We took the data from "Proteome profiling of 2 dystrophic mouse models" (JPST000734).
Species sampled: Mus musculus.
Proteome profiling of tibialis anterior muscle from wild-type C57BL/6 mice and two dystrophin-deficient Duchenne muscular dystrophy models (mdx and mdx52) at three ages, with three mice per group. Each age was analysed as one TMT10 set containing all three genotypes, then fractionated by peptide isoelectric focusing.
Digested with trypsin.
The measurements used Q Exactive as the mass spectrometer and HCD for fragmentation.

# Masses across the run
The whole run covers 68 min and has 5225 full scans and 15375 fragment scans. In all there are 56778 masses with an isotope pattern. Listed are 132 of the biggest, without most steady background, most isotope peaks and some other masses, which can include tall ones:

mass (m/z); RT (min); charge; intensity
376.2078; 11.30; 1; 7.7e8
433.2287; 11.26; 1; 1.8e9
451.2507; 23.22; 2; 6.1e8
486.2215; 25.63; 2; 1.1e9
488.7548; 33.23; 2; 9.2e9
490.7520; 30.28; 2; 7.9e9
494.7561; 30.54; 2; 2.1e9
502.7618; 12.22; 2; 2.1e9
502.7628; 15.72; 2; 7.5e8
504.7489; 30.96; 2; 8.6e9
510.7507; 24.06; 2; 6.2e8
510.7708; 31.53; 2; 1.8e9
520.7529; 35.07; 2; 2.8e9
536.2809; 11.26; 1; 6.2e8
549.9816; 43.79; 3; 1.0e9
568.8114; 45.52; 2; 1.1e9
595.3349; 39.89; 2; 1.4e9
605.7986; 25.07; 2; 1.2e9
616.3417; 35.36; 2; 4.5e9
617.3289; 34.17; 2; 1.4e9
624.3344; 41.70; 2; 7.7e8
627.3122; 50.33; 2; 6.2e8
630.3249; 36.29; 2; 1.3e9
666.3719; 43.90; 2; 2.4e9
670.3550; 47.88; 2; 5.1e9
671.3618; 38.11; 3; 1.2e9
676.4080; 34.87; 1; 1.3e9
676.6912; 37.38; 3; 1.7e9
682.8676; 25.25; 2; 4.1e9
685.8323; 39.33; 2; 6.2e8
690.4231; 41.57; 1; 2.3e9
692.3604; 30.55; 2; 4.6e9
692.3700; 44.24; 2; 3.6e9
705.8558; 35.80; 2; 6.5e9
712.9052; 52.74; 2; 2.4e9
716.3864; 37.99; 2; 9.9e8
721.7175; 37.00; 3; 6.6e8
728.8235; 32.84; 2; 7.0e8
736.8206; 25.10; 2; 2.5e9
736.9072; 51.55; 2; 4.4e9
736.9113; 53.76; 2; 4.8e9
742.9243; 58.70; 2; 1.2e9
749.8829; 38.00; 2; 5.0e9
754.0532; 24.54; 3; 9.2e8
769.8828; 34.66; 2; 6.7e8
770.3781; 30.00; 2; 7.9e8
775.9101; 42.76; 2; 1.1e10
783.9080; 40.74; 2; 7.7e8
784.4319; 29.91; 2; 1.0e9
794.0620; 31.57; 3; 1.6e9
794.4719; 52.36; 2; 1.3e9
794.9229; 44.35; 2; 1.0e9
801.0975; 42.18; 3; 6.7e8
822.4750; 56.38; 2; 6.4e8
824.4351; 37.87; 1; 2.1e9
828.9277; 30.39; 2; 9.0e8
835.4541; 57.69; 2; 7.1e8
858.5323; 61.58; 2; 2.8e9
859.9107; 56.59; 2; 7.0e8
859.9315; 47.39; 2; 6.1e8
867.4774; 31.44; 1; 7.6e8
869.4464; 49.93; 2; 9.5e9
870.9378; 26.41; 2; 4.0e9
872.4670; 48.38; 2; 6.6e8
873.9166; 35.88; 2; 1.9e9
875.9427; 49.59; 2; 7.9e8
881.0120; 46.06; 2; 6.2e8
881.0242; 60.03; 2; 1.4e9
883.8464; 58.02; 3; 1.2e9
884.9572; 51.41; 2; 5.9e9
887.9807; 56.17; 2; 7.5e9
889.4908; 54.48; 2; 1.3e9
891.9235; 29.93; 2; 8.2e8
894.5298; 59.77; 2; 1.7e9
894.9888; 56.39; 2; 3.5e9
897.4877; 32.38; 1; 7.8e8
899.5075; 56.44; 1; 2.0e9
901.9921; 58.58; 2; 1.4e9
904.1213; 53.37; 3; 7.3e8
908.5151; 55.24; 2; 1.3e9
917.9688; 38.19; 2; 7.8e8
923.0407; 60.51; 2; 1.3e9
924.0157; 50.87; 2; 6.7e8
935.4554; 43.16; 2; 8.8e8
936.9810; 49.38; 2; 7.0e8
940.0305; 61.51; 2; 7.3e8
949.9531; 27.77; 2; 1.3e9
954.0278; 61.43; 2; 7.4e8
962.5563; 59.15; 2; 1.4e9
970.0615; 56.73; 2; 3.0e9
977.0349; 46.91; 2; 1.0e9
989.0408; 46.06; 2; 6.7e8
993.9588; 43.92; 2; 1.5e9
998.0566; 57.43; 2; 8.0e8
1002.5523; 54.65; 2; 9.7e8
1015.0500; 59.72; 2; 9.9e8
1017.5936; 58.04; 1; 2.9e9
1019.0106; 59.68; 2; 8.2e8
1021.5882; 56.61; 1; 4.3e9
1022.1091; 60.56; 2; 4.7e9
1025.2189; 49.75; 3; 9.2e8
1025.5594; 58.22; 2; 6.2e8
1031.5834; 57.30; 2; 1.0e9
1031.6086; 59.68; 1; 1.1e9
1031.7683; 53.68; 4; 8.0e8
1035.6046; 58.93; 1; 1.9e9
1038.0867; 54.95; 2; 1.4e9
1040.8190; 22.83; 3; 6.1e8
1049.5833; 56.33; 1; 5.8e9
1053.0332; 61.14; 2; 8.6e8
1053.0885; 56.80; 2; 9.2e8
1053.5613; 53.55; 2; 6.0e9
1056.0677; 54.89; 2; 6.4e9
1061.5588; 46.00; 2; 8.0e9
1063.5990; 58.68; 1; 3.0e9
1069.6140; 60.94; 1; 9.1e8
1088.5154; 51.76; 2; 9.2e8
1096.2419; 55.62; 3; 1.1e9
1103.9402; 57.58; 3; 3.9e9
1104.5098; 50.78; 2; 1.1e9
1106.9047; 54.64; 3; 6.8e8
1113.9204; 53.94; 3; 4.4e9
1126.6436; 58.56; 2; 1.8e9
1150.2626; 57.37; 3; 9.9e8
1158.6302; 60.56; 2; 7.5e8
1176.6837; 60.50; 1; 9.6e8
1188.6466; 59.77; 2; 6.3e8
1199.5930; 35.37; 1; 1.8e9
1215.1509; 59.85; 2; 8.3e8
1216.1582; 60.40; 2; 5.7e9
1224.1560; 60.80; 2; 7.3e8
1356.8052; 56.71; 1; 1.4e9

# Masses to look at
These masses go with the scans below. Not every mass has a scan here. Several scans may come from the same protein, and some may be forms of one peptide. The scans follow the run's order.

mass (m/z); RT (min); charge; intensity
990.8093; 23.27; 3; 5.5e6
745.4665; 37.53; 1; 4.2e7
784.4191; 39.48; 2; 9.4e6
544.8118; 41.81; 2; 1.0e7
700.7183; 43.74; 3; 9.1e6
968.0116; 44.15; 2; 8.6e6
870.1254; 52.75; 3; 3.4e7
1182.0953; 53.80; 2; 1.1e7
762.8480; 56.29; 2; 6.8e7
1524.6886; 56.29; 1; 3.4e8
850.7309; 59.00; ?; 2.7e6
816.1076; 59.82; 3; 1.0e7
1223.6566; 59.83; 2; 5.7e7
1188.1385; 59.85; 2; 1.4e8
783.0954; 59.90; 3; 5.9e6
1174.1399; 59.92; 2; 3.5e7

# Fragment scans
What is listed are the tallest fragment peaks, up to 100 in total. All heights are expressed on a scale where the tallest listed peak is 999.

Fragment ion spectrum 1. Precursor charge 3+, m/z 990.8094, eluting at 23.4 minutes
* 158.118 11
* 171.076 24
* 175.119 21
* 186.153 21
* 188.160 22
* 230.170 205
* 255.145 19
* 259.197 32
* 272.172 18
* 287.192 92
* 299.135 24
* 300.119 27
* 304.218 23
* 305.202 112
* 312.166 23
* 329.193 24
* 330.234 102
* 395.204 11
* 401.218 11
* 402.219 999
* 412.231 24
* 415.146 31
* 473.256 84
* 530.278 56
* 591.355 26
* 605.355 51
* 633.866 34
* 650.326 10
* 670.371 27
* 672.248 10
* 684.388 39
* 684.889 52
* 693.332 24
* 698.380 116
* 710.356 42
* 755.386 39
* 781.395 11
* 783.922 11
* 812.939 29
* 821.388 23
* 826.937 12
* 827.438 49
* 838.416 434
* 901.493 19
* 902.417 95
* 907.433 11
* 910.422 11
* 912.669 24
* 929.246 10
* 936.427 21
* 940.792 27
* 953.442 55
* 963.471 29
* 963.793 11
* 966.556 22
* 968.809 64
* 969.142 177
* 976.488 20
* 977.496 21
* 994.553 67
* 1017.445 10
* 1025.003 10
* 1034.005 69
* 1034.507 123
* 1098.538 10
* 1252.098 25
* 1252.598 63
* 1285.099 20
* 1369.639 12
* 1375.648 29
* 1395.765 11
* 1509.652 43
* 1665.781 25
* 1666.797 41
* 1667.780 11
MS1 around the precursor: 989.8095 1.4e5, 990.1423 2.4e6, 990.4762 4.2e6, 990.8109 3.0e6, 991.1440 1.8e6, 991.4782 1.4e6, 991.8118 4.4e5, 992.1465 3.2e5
Hits: no reliable match

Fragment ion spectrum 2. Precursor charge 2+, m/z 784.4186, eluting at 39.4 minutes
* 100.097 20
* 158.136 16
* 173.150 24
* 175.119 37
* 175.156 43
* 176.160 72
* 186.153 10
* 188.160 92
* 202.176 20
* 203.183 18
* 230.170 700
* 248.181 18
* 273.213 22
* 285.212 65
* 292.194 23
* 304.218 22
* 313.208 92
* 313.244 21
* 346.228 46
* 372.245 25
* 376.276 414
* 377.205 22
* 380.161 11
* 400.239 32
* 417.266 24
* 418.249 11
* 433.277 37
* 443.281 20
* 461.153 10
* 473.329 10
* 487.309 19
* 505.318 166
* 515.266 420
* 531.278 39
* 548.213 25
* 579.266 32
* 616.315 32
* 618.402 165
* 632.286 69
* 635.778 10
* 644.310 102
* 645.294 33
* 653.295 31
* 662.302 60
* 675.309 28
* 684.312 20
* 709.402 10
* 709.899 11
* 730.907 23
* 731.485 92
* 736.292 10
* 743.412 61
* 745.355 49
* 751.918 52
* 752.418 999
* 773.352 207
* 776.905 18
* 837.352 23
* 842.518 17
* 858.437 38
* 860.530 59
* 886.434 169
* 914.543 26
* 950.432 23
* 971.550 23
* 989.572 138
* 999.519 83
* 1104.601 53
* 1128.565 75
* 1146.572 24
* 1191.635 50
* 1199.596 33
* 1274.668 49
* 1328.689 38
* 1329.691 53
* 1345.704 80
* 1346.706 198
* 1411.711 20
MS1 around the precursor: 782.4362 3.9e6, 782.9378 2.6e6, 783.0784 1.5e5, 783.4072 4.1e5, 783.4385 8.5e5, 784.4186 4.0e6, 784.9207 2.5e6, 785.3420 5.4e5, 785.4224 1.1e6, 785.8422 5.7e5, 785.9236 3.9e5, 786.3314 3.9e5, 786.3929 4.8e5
Hits:
- [+229.1629]-M[+15.9949]SDEEILEK[+229.1629] (0.99)
Fragment ions: 376.28 is y1, 505.32 is y2, 618.40 is y3, 731.49 is y4, 860.53 is y5, 989.57 is y6, 1104.60 is y7, 1191.64 is y8, 377.21 is b1, 579.27 is b3, 837.35 is b5, 950.43 is b6, 487.31 is y2-H2O, 842.52 is y5-H2O, 400.24 is b2-CH4SO, 515.27 is b3-CH4SO, 644.31 is b4-CH4SO, 773.35 is b5-CH4SO, 886.43 is b6-CH4SO, 999.52 is b7-CH4SO, 1128.57 is b8-CH4SO, 752.42 is precursor-CH4SO++, 461.15 is int(SDEE), 230.17 is cleaved tag

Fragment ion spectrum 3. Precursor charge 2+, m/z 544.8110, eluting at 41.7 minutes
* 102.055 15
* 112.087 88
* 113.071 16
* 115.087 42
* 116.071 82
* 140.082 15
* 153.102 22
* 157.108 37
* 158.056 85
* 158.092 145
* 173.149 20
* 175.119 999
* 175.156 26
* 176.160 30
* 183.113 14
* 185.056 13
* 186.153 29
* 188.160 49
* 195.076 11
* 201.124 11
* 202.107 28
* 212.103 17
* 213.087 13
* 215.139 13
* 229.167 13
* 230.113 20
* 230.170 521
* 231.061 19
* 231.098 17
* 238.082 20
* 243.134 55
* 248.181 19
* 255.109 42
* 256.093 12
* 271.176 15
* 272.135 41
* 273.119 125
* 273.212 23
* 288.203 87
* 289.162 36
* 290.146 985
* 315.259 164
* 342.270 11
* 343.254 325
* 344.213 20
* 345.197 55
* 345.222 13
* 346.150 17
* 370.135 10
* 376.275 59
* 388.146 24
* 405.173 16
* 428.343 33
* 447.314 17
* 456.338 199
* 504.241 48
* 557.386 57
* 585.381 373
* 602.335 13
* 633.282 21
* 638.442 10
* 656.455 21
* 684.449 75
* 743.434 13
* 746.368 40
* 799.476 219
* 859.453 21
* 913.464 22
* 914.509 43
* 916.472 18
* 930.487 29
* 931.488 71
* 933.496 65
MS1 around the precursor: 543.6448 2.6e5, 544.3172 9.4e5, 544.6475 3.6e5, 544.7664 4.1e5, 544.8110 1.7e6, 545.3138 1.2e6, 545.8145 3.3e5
Hits:
- [+229.1629]-LLEVDN[+0.9840]R (0.99)
Fragment ions: 175.12 is y1, 290.15 is y2, 405.17 is y3, 504.24 is y4, 633.28 is y5, 746.37 is y6, 343.25 is b1, 456.34 is b2, 585.38 is b3, 684.45 is b4, 799.48 is b5, 914.51 is b6, 157.11 is y1-H2O, 158.09 is y1-NH3, 272.14 is y2-H2O, 273.12 is y2-NH3, 388.15 is y3-NH3, 315.26 is a1, 428.34 is a2, 557.39 is a3, 656.46 is a4, 215.14 is int(LE-CO), 231.06 is int(DN[+0.9840]), 243.13 is int(LE), 102.06 is immonium E, 112.09 is immonium R-NH3, 230.17 is cleaved tag

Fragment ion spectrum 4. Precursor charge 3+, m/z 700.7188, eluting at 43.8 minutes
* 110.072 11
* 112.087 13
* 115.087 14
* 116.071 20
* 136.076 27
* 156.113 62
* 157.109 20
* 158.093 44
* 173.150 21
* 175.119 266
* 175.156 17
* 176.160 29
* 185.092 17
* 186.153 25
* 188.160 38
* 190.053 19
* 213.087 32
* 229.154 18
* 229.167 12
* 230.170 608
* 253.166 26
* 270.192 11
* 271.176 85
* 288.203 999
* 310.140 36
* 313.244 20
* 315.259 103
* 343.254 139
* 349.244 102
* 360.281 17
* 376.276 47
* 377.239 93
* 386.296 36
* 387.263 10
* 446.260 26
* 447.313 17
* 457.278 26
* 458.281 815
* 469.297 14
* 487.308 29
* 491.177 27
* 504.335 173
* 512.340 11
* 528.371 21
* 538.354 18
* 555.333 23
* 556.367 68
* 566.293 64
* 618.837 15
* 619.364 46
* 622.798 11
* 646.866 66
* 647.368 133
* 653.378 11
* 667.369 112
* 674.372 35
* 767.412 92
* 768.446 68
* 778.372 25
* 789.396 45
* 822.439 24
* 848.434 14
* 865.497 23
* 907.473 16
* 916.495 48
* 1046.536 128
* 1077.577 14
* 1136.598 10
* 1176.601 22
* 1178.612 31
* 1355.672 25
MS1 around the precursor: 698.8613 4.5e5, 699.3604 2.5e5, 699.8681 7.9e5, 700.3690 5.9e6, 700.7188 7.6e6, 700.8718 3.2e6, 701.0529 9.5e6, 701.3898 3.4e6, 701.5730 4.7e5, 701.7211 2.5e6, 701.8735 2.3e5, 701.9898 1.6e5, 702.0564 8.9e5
Hits:
- [+229.1629]-IDPPDPTK[+229.1629]PDYDIR (0.99)
Fragment ions: 175.12 is y1, 288.20 is y2, 566.29 is y4, 778.37 is y6, 618.84 is y8++, 667.37 is y9++, 343.25 is b1, 458.28 is b2, 555.33 is b3, 767.41 is b5, 157.11 is y1-H2O, 158.09 is y1-NH3, 270.19 is y2-H2O, 271.18 is y2-NH3, 653.38 is b8-NH3++, 315.26 is a1, 185.09 is int(DP-CO), 213.09 is int(DP), 310.14 is int(DPP), 491.18 is int(PDYD), 538.35 is int(PTK[+229.1629]-H2O), 556.37 is int(PTK[+229.1629]), 768.45 is int(PDPTK[+229.1629]), 865.50 is int(PPDPTK[+229.1629]), 112.09 is immonium R-NH3, 136.08 is immonium Y, 230.17 is cleaved tag

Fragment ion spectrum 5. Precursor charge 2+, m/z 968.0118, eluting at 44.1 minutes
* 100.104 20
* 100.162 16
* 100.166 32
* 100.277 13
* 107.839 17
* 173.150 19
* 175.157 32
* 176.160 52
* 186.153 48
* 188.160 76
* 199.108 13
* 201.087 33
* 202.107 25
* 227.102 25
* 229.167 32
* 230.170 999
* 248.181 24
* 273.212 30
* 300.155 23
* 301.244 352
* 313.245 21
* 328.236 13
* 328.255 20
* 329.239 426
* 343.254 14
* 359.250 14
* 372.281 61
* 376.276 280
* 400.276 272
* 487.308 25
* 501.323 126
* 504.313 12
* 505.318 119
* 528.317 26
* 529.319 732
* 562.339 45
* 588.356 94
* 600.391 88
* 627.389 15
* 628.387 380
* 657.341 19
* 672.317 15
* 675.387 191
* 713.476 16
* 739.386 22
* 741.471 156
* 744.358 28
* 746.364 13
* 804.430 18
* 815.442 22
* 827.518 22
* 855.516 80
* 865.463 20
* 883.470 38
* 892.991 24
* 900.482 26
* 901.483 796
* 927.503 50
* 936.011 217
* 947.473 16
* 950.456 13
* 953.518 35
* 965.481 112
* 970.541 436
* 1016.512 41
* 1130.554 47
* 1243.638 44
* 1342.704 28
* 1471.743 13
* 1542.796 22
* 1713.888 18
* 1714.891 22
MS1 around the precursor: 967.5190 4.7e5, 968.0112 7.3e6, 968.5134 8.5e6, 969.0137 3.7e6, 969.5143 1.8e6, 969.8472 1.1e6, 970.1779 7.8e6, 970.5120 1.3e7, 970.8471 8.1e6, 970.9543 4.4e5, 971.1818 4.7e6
Hits:
- [+229.1629]-VAEVLNDPESM[+15.9949]EK[+229.1629] (0.99)
Fragment ions: 376.28 is y1, 505.32 is y2, 739.39 is y4, 965.48 is y6, 329.24 is b1, 400.28 is b2, 529.32 is b3, 628.39 is b4, 741.47 is b5, 855.52 is b6, 970.54 is b7, 359.25 is y1-NH3, 487.31 is y2-H2O, 588.36 is y3-CH4SO, 675.39 is y4-CH4SO, 804.43 is y5-CH4SO, 901.48 is y6-CH4SO, 947.47 is y6-H2O, 1016.51 is y7-CH4SO, 1130.55 is y8-CH4SO, 1243.64 is y9-CH4SO, 1342.70 is y10-CH4SO, 1471.74 is y11-CH4SO, 953.52 is b7-NH3, 301.24 is a1, 372.28 is a2, 501.32 is a3, 600.39 is a4, 713.48 is a5, 827.52 is a6, 936.01 is precursor-CH4SO++, 199.11 is int(PE-CO), 201.09 is int(AE), 227.10 is int(PE), 300.16 is int(AEV), 230.17 is cleaved tag

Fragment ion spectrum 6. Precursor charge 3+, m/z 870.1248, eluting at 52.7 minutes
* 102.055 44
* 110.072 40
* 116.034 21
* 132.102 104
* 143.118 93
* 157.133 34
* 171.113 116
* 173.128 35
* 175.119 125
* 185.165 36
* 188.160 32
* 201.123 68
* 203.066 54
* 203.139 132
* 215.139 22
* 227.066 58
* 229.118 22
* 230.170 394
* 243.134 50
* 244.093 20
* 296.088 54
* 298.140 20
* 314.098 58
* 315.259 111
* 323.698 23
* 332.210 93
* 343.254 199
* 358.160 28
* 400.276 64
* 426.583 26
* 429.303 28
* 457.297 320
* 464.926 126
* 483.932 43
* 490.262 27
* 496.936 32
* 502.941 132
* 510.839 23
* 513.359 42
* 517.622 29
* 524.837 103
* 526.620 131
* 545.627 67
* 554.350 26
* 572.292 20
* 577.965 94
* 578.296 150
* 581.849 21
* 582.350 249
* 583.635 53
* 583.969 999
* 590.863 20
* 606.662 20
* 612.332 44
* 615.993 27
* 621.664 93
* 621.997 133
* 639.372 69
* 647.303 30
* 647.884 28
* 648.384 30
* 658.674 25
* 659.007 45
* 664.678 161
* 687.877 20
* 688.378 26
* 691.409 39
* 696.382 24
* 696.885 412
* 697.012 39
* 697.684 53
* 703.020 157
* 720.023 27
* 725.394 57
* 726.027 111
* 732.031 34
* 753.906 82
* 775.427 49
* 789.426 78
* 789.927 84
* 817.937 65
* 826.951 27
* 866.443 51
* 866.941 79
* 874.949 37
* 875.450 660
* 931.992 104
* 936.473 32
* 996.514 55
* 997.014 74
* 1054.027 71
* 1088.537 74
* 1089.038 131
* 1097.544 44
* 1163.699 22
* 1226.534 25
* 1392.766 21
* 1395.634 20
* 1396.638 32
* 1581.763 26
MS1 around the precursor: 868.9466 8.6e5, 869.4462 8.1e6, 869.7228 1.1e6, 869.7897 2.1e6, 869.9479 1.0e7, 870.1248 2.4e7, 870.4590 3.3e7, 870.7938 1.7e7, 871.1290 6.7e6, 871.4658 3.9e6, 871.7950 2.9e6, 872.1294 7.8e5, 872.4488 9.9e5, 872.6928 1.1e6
Hits:
- [+229.1629]-LNPHK[+229.1629]DNDGGAGDLEDSLVAL (0.99)
Fragment ions: 132.10 is y1, 203.14 is y2, 343.25 is b1, 457.30 is b2, 554.35 is b3, 691.41 is b4, 524.84 is b5++, 1163.70 is b6, 582.35 is b6++, 639.37 is b7++, 1392.77 is b8, 696.89 is b8++, 725.39 is b9++, 753.91 is b10++, 789.43 is b11++, 817.94 is b12++, 875.45 is b13++, 931.99 is b14++, 996.51 is b15++, 1054.03 is b16++, 1097.54 is b17++, 687.88 is b8-H2O++, 688.38 is b8-NH3++, 866.44 is b13-H2O++, 866.94 is b13-NH3++, 1088.54 is b17-H2O++, 1089.04 is b17-NH3++, 315.26 is a1, 429.30 is a2, 143.12 is int(VA-CO), 171.11 is int(VA), 173.13 is int(SL-CO), 201.12 is int(SL), 203.07 is int(DS), 215.14 is int(LE-CO), 229.12 is int(DL), 243.13 is int(LE), 244.09 is int(AGD), 358.16 is int(DLE), 936.47 is int(PHK[+229.1629]DND), 102.06 is immonium E, 110.07 is immonium H, 230.17 is cleaved tag, 789.93 is b11++ 13C, 997.01 is b15++ 13C

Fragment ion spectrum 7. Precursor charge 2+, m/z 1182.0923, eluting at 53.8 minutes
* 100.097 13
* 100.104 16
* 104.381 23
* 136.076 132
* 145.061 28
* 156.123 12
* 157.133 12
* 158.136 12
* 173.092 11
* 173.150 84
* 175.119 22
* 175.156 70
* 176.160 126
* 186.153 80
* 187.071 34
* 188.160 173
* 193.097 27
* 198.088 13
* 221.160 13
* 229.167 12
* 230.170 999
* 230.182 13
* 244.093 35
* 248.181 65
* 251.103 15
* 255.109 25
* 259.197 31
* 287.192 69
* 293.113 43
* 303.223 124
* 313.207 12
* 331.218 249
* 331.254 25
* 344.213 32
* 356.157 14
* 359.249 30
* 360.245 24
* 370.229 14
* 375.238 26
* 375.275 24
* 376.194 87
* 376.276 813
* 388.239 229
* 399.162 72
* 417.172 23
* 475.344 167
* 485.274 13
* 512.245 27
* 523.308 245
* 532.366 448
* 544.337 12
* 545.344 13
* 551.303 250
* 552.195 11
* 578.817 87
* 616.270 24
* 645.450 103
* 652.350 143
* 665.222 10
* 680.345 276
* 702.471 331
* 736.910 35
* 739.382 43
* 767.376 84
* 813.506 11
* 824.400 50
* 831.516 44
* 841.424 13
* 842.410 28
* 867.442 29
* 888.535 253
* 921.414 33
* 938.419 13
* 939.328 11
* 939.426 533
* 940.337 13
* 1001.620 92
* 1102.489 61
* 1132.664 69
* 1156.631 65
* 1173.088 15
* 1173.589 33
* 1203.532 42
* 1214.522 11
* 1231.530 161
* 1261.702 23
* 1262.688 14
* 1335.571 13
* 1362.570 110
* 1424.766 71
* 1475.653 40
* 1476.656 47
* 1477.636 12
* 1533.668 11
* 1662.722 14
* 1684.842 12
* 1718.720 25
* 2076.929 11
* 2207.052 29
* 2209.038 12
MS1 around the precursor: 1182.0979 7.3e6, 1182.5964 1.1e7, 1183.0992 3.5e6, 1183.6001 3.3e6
Hits:
- [+229.1629]-TGYESGDYEMLGEGLGVK[+229.1629] (0.99)
Fragment ions: 376.28 is y1, 475.34 is y2, 532.37 is y3, 645.45 is y4, 702.47 is y5, 831.52 is y6, 888.54 is y7, 1001.62 is y8, 1132.66 is y9, 1261.70 is y10, 1424.77 is y11, 331.22 is b1, 388.24 is b2, 551.30 is b3, 680.35 is b4, 767.38 is b5, 824.40 is b6, 939.43 is b7, 1102.49 is b8, 1231.53 is b9, 1362.57 is b10, 1475.65 is b11, 359.25 is y1-NH3, 813.51 is y6-H2O, 370.23 is b2-H2O, 921.41 is b7-H2O, 303.22 is a1, 360.25 is a2, 523.31 is a3, 652.35 is a4, 739.38 is a5, 1203.53 is a9, 1173.09 is precursor-H2O++, 1173.59 is precursor-NH3++, 145.06 is int(SG), 187.07 is int(GE), 244.09 is int(GEG), 293.11 is int(YE), 136.08 is immonium Y, 230.17 is cleaved tag, 1476.66 is b11 13C

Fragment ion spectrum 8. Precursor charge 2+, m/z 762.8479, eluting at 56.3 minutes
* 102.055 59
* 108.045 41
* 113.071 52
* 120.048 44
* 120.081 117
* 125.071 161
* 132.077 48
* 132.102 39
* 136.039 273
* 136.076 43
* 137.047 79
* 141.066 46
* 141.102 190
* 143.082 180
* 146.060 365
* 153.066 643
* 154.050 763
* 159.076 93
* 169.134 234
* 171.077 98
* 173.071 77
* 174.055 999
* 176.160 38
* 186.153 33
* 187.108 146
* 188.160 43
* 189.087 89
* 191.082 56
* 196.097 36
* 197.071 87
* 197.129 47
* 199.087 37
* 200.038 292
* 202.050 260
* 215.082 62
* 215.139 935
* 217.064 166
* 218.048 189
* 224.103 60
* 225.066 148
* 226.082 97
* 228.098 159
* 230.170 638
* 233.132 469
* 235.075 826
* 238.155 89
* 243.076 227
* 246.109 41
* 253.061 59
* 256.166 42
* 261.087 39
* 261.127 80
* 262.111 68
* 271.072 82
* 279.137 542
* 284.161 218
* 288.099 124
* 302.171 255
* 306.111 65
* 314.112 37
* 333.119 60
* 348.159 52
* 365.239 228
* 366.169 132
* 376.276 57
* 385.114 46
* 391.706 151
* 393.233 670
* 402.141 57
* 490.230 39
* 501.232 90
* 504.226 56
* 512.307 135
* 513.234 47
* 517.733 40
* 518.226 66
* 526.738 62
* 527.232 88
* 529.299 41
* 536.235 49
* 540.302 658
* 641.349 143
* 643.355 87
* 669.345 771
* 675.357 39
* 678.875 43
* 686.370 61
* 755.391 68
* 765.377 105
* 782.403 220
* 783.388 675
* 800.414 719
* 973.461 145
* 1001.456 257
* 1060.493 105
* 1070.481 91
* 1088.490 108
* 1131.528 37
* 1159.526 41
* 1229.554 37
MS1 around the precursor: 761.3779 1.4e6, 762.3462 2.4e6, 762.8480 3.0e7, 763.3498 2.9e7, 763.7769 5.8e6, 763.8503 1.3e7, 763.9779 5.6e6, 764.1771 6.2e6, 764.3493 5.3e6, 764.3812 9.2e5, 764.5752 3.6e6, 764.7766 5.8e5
Hits:
- [+229.1629]-YFENW[+31.9898]SASM[+15.9949]I (0.90)
Fragment ions: 132.10 is y1, 279.14 is y2, 366.17 is y3, 393.23 is b1, 540.30 is b2, 669.35 is b3, 783.39 is b4, 1001.46 is b5, 1088.49 is b6, 1159.53 is b7, 215.14 is y2-CH4SO, 261.13 is y2-H2O, 302.17 is y3-CH4SO, 348.16 is y3-H2O, 765.38 is b4-H2O, 1070.48 is b6-H2O, 365.24 is a1, 512.31 is a2, 641.35 is a3, 755.39 is a4, 973.46 is a5, 1060.49 is a6, 1131.53 is a7, 228.10 is int(SAS-H2O), 246.11 is int(SAS), 288.10 is int(ASM[+15.9949]-H2O), 306.11 is int(ASM[+15.9949]), 102.06 is immonium E, 120.08 is immonium F, 136.08 is immonium Y, 230.17 is cleaved tag

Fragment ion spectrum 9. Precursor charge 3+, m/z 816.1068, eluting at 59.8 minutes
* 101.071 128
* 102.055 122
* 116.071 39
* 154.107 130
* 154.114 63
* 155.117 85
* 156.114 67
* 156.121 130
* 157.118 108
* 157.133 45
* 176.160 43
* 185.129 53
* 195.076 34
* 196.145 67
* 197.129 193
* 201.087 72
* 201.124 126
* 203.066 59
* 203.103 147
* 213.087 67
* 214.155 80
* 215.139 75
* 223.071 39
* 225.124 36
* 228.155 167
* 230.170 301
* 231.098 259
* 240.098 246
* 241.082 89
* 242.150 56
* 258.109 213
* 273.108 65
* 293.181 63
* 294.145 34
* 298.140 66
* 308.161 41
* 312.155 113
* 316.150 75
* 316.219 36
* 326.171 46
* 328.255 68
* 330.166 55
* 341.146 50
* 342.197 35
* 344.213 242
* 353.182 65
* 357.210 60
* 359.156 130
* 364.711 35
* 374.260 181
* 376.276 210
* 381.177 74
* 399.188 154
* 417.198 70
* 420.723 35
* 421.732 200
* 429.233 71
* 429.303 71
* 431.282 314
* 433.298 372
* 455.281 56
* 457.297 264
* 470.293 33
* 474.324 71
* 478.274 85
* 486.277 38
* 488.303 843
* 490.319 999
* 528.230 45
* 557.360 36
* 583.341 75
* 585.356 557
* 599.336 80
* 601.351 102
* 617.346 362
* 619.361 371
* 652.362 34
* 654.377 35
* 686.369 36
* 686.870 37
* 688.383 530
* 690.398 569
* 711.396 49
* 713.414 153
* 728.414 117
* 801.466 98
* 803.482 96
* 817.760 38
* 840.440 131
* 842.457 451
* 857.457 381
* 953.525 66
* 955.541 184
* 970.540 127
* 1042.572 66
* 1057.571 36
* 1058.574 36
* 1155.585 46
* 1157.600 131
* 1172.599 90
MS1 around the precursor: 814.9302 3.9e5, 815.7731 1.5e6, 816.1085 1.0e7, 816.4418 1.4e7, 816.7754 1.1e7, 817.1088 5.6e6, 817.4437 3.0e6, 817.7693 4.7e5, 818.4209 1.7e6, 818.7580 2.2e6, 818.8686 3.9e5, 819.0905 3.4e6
Hits:
- [+229.1629]-NLQE[+14.0157]EISDLTEQLGE[+14.0157]GGK[+229.1629] (0.85)
Fragment ions: 376.28 is y1, 433.30 is y2, 490.32 is y3, 690.40 is y5, 803.48 is y6, 344.21 is b1, 457.30 is b2, 585.36 is b3, 728.41 is b4, 857.46 is b5, 970.54 is b6, 1057.57 is b7, 1172.60 is b8, 1042.57 is y8-H2O, 686.37 is y11-H2O++, 316.22 is a1, 429.30 is a2, 557.36 is a3, 240.10 is int(GE[+14.0157]G-H2O), 258.11 is int(GE[+14.0157]G), 298.14 is int(ISD-H2O), 312.16 is int(EIS-H2O), 316.15 is int(ISD), 330.17 is int(EIS), 341.15 is int(TEQ-H2O), 359.16 is int(TEQ), 417.20 is int(SDLT), 429.23 is int(ISDL), 101.07 is immonium Q, 102.06 is immonium E, 230.17 is cleaved tag, 686.87 is y11-H2O++ 13C, 1058.57 is b7 13C

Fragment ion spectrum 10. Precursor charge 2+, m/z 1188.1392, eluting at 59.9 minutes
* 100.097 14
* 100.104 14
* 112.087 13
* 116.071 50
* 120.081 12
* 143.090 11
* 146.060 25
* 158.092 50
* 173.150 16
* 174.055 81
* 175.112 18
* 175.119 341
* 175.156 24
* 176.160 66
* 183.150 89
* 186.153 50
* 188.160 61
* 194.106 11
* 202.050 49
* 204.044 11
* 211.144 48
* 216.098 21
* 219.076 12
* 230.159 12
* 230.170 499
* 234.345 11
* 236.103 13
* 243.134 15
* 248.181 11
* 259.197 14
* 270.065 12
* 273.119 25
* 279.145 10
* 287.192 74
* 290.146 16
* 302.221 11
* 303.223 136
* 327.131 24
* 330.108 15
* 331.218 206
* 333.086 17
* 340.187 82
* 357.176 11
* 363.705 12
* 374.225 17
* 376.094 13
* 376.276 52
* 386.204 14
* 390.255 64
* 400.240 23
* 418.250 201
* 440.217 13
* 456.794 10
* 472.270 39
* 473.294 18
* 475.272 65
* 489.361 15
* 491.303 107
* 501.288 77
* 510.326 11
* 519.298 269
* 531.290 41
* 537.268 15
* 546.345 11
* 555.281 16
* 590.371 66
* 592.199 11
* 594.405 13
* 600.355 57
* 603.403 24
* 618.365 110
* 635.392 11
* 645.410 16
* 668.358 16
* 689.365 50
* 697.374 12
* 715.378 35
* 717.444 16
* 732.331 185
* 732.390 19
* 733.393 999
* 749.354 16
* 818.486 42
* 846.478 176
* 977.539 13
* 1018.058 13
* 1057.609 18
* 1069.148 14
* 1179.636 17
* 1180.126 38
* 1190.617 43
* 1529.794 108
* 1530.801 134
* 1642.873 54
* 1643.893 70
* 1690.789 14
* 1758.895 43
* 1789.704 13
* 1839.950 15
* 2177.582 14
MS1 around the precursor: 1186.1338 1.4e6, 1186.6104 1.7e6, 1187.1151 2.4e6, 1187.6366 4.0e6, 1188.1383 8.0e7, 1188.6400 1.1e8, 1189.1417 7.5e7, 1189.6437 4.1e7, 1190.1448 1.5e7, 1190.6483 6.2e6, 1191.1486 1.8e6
Hits:
- [+229.1629]-TSTVDLPIESQLLW[+31.9898]QLDR (0.90)
Fragment ions: 175.12 is y1, 290.15 is y2, 531.29 is y4, 749.35 is y5, 1190.62 is y9, 1529.79 is y12, 1642.87 is y13, 331.22 is b1, 418.25 is b2, 519.30 is b3, 618.37 is b4, 733.39 is b5, 846.48 is b6, 158.09 is y1-NH3, 273.12 is y2-NH3, 386.20 is y3-NH3, 732.33 is y5-NH3, 1839.95 is y15-NH3, 400.24 is b2-H2O, 501.29 is b3-H2O, 600.36 is b4-H2O, 715.38 is b5-H2O, 303.22 is a1, 390.26 is a2, 491.30 is a3, 590.37 is a4, 818.49 is a6, 183.15 is int(LP-CO), 211.14 is int(LP), 216.10 is int(SQ), 243.13 is int(IE), 340.19 is int(PIE), 357.18 is int(QLD), 555.28 is int(PIESQ), 668.36 is int(PIESQL), 112.09 is immonium R-NH3, 230.17 is cleaved tag, 1530.80 is y12 13C

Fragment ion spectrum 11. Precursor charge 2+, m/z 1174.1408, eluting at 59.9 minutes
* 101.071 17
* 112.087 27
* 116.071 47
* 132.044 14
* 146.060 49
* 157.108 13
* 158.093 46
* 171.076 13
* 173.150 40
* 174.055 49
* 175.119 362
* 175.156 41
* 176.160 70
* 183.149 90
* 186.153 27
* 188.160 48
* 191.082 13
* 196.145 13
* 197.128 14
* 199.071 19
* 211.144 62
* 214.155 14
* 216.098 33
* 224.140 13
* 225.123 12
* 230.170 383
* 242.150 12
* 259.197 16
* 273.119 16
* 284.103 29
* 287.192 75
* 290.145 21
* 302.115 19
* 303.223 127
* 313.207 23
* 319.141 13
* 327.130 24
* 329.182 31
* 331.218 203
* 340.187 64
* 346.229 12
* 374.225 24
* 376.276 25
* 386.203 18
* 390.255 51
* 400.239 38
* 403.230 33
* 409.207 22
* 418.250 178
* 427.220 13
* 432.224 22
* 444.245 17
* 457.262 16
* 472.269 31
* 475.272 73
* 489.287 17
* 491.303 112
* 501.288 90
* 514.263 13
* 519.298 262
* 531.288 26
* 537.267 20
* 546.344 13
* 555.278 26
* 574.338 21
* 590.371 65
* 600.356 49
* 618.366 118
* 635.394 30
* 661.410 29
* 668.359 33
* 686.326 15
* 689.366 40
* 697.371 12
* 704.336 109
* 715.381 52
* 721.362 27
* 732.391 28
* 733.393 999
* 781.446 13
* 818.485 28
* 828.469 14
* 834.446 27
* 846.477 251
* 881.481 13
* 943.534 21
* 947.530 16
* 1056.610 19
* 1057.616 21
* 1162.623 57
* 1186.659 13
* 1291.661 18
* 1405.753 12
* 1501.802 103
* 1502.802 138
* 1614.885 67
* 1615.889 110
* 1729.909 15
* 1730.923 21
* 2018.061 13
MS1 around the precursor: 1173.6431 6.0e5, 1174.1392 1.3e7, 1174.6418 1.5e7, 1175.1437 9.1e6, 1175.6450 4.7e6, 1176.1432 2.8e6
Relative to scan 10, this peptide measures about 28.00 Da lighter. Shared peaks include scan 10's b2, b3, b4, b5, b6, y1, y2 and y4. Moved by the same mass: scan 10's y5 to 721.36, y9 to 1162.62, y12 to 1501.80, y13 to 1614.89.
Hits:
- [+229.1629]-TSTVDLPIESQLLW[+3.9949]QLDR (0.90)
Fragment ions: 175.12 is y1, 290.15 is y2, 403.23 is y3, 531.29 is y4, 721.36 is y5, 834.45 is y6, 947.53 is y7, 1162.62 is y9, 1291.66 is y10, 1501.80 is y12, 1614.89 is y13, 1729.91 is y14, 331.22 is b1, 418.25 is b2, 519.30 is b3, 618.37 is b4, 733.39 is b5, 846.48 is b6, 943.53 is b7, 1056.61 is b8, 157.11 is y1-H2O, 158.09 is y1-NH3, 273.12 is y2-NH3, 386.20 is y3-NH3, 514.26 is y4-NH3, 704.34 is y5-NH3, 400.24 is b2-H2O, 501.29 is b3-H2O, 600.36 is b4-H2O, 715.38 is b5-H2O, 828.47 is b6-H2O, 303.22 is a1, 390.26 is a2, 491.30 is a3, 590.37 is a4, 818.49 is a6, 183.15 is int(LP-CO), 211.14 is int(LP), 214.16 is int(QL-CO), 216.10 is int(SQ), 242.15 is int(QL), 319.14 is int(W[+3.9949]Q), 329.18 is int(SQL), 340.19 is int(PIE), 427.22 is int(PIES), 432.22 is int(LW[+3.9949]Q), 555.28 is int(PIESQ), 668.36 is int(PIESQL), 101.07 is immonium Q, 112.09 is immonium R-NH3, 230.17 is cleaved tag, 1057.62 is b8 13C, 1502.80 is y12 13C, 1615.89 is y13 13C, 1730.92 is y14 13C

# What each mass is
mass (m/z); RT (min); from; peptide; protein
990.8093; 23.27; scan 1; not assigned; -
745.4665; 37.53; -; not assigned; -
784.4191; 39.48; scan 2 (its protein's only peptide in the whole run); [+229.1629]-M[+15.9949]SDEEILEK[+229.1629]; Pak1 (rests on one peptide)
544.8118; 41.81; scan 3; [+229.1629]-LLEVDN[+0.9840]R; Mtco2
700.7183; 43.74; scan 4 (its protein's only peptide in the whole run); [+229.1629]-IDPPDPTK[+229.1629]PDYDIR; Map2k7 (rests on one peptide)
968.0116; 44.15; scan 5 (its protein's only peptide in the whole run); [+229.1629]-VAEVLNDPESM[+15.9949]EK[+229.1629]; Klc1 (rests on one peptide)
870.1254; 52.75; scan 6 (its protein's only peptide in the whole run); [+229.1629]-LNPHK[+229.1629]DNDGGAGDLEDSLVAL; Ppm1b (rests on one peptide)
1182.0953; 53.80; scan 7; [+229.1629]-TGYESGDYEMLGEGLGVK[+229.1629]; Dctn2
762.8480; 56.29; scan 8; [+229.1629]-YFENW[+31.9898]SASM[+15.9949]I; Mtco2
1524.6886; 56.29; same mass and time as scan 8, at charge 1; [+229.1629]-YFENW[+31.9898]SASM[+15.9949]I; Mtco2
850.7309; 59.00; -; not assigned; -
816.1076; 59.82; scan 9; [+229.1629]-NLQE[+14.0157]EISDLTEQLGE[+14.0157]GGK[+229.1629]; Myh6
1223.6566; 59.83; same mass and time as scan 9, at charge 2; [+229.1629]-NLQE[+14.0157]EISDLTEQLGE[+14.0157]GGK[+229.1629]; Myh6
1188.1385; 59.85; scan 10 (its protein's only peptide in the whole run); [+229.1629]-TSTVDLPIESQLLW[+31.9898]QLDR; Hspa4 (rests on one peptide)
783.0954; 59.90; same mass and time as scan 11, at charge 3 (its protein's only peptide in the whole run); [+229.1629]-TSTVDLPIESQLLW[+3.9949]QLDR; Hspa4 (rests on one peptide)
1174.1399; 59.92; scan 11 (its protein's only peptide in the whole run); [+229.1629]-TSTVDLPIESQLLW[+3.9949]QLDR; Hspa4 (rests on one peptide)

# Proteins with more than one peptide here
- Scans 3 and 8: 2 peptides of Cytochrome c oxidase subunit 2 (Mtco2, P00405). These scans cover residues 135-141 and 218-227 of its 227 residues.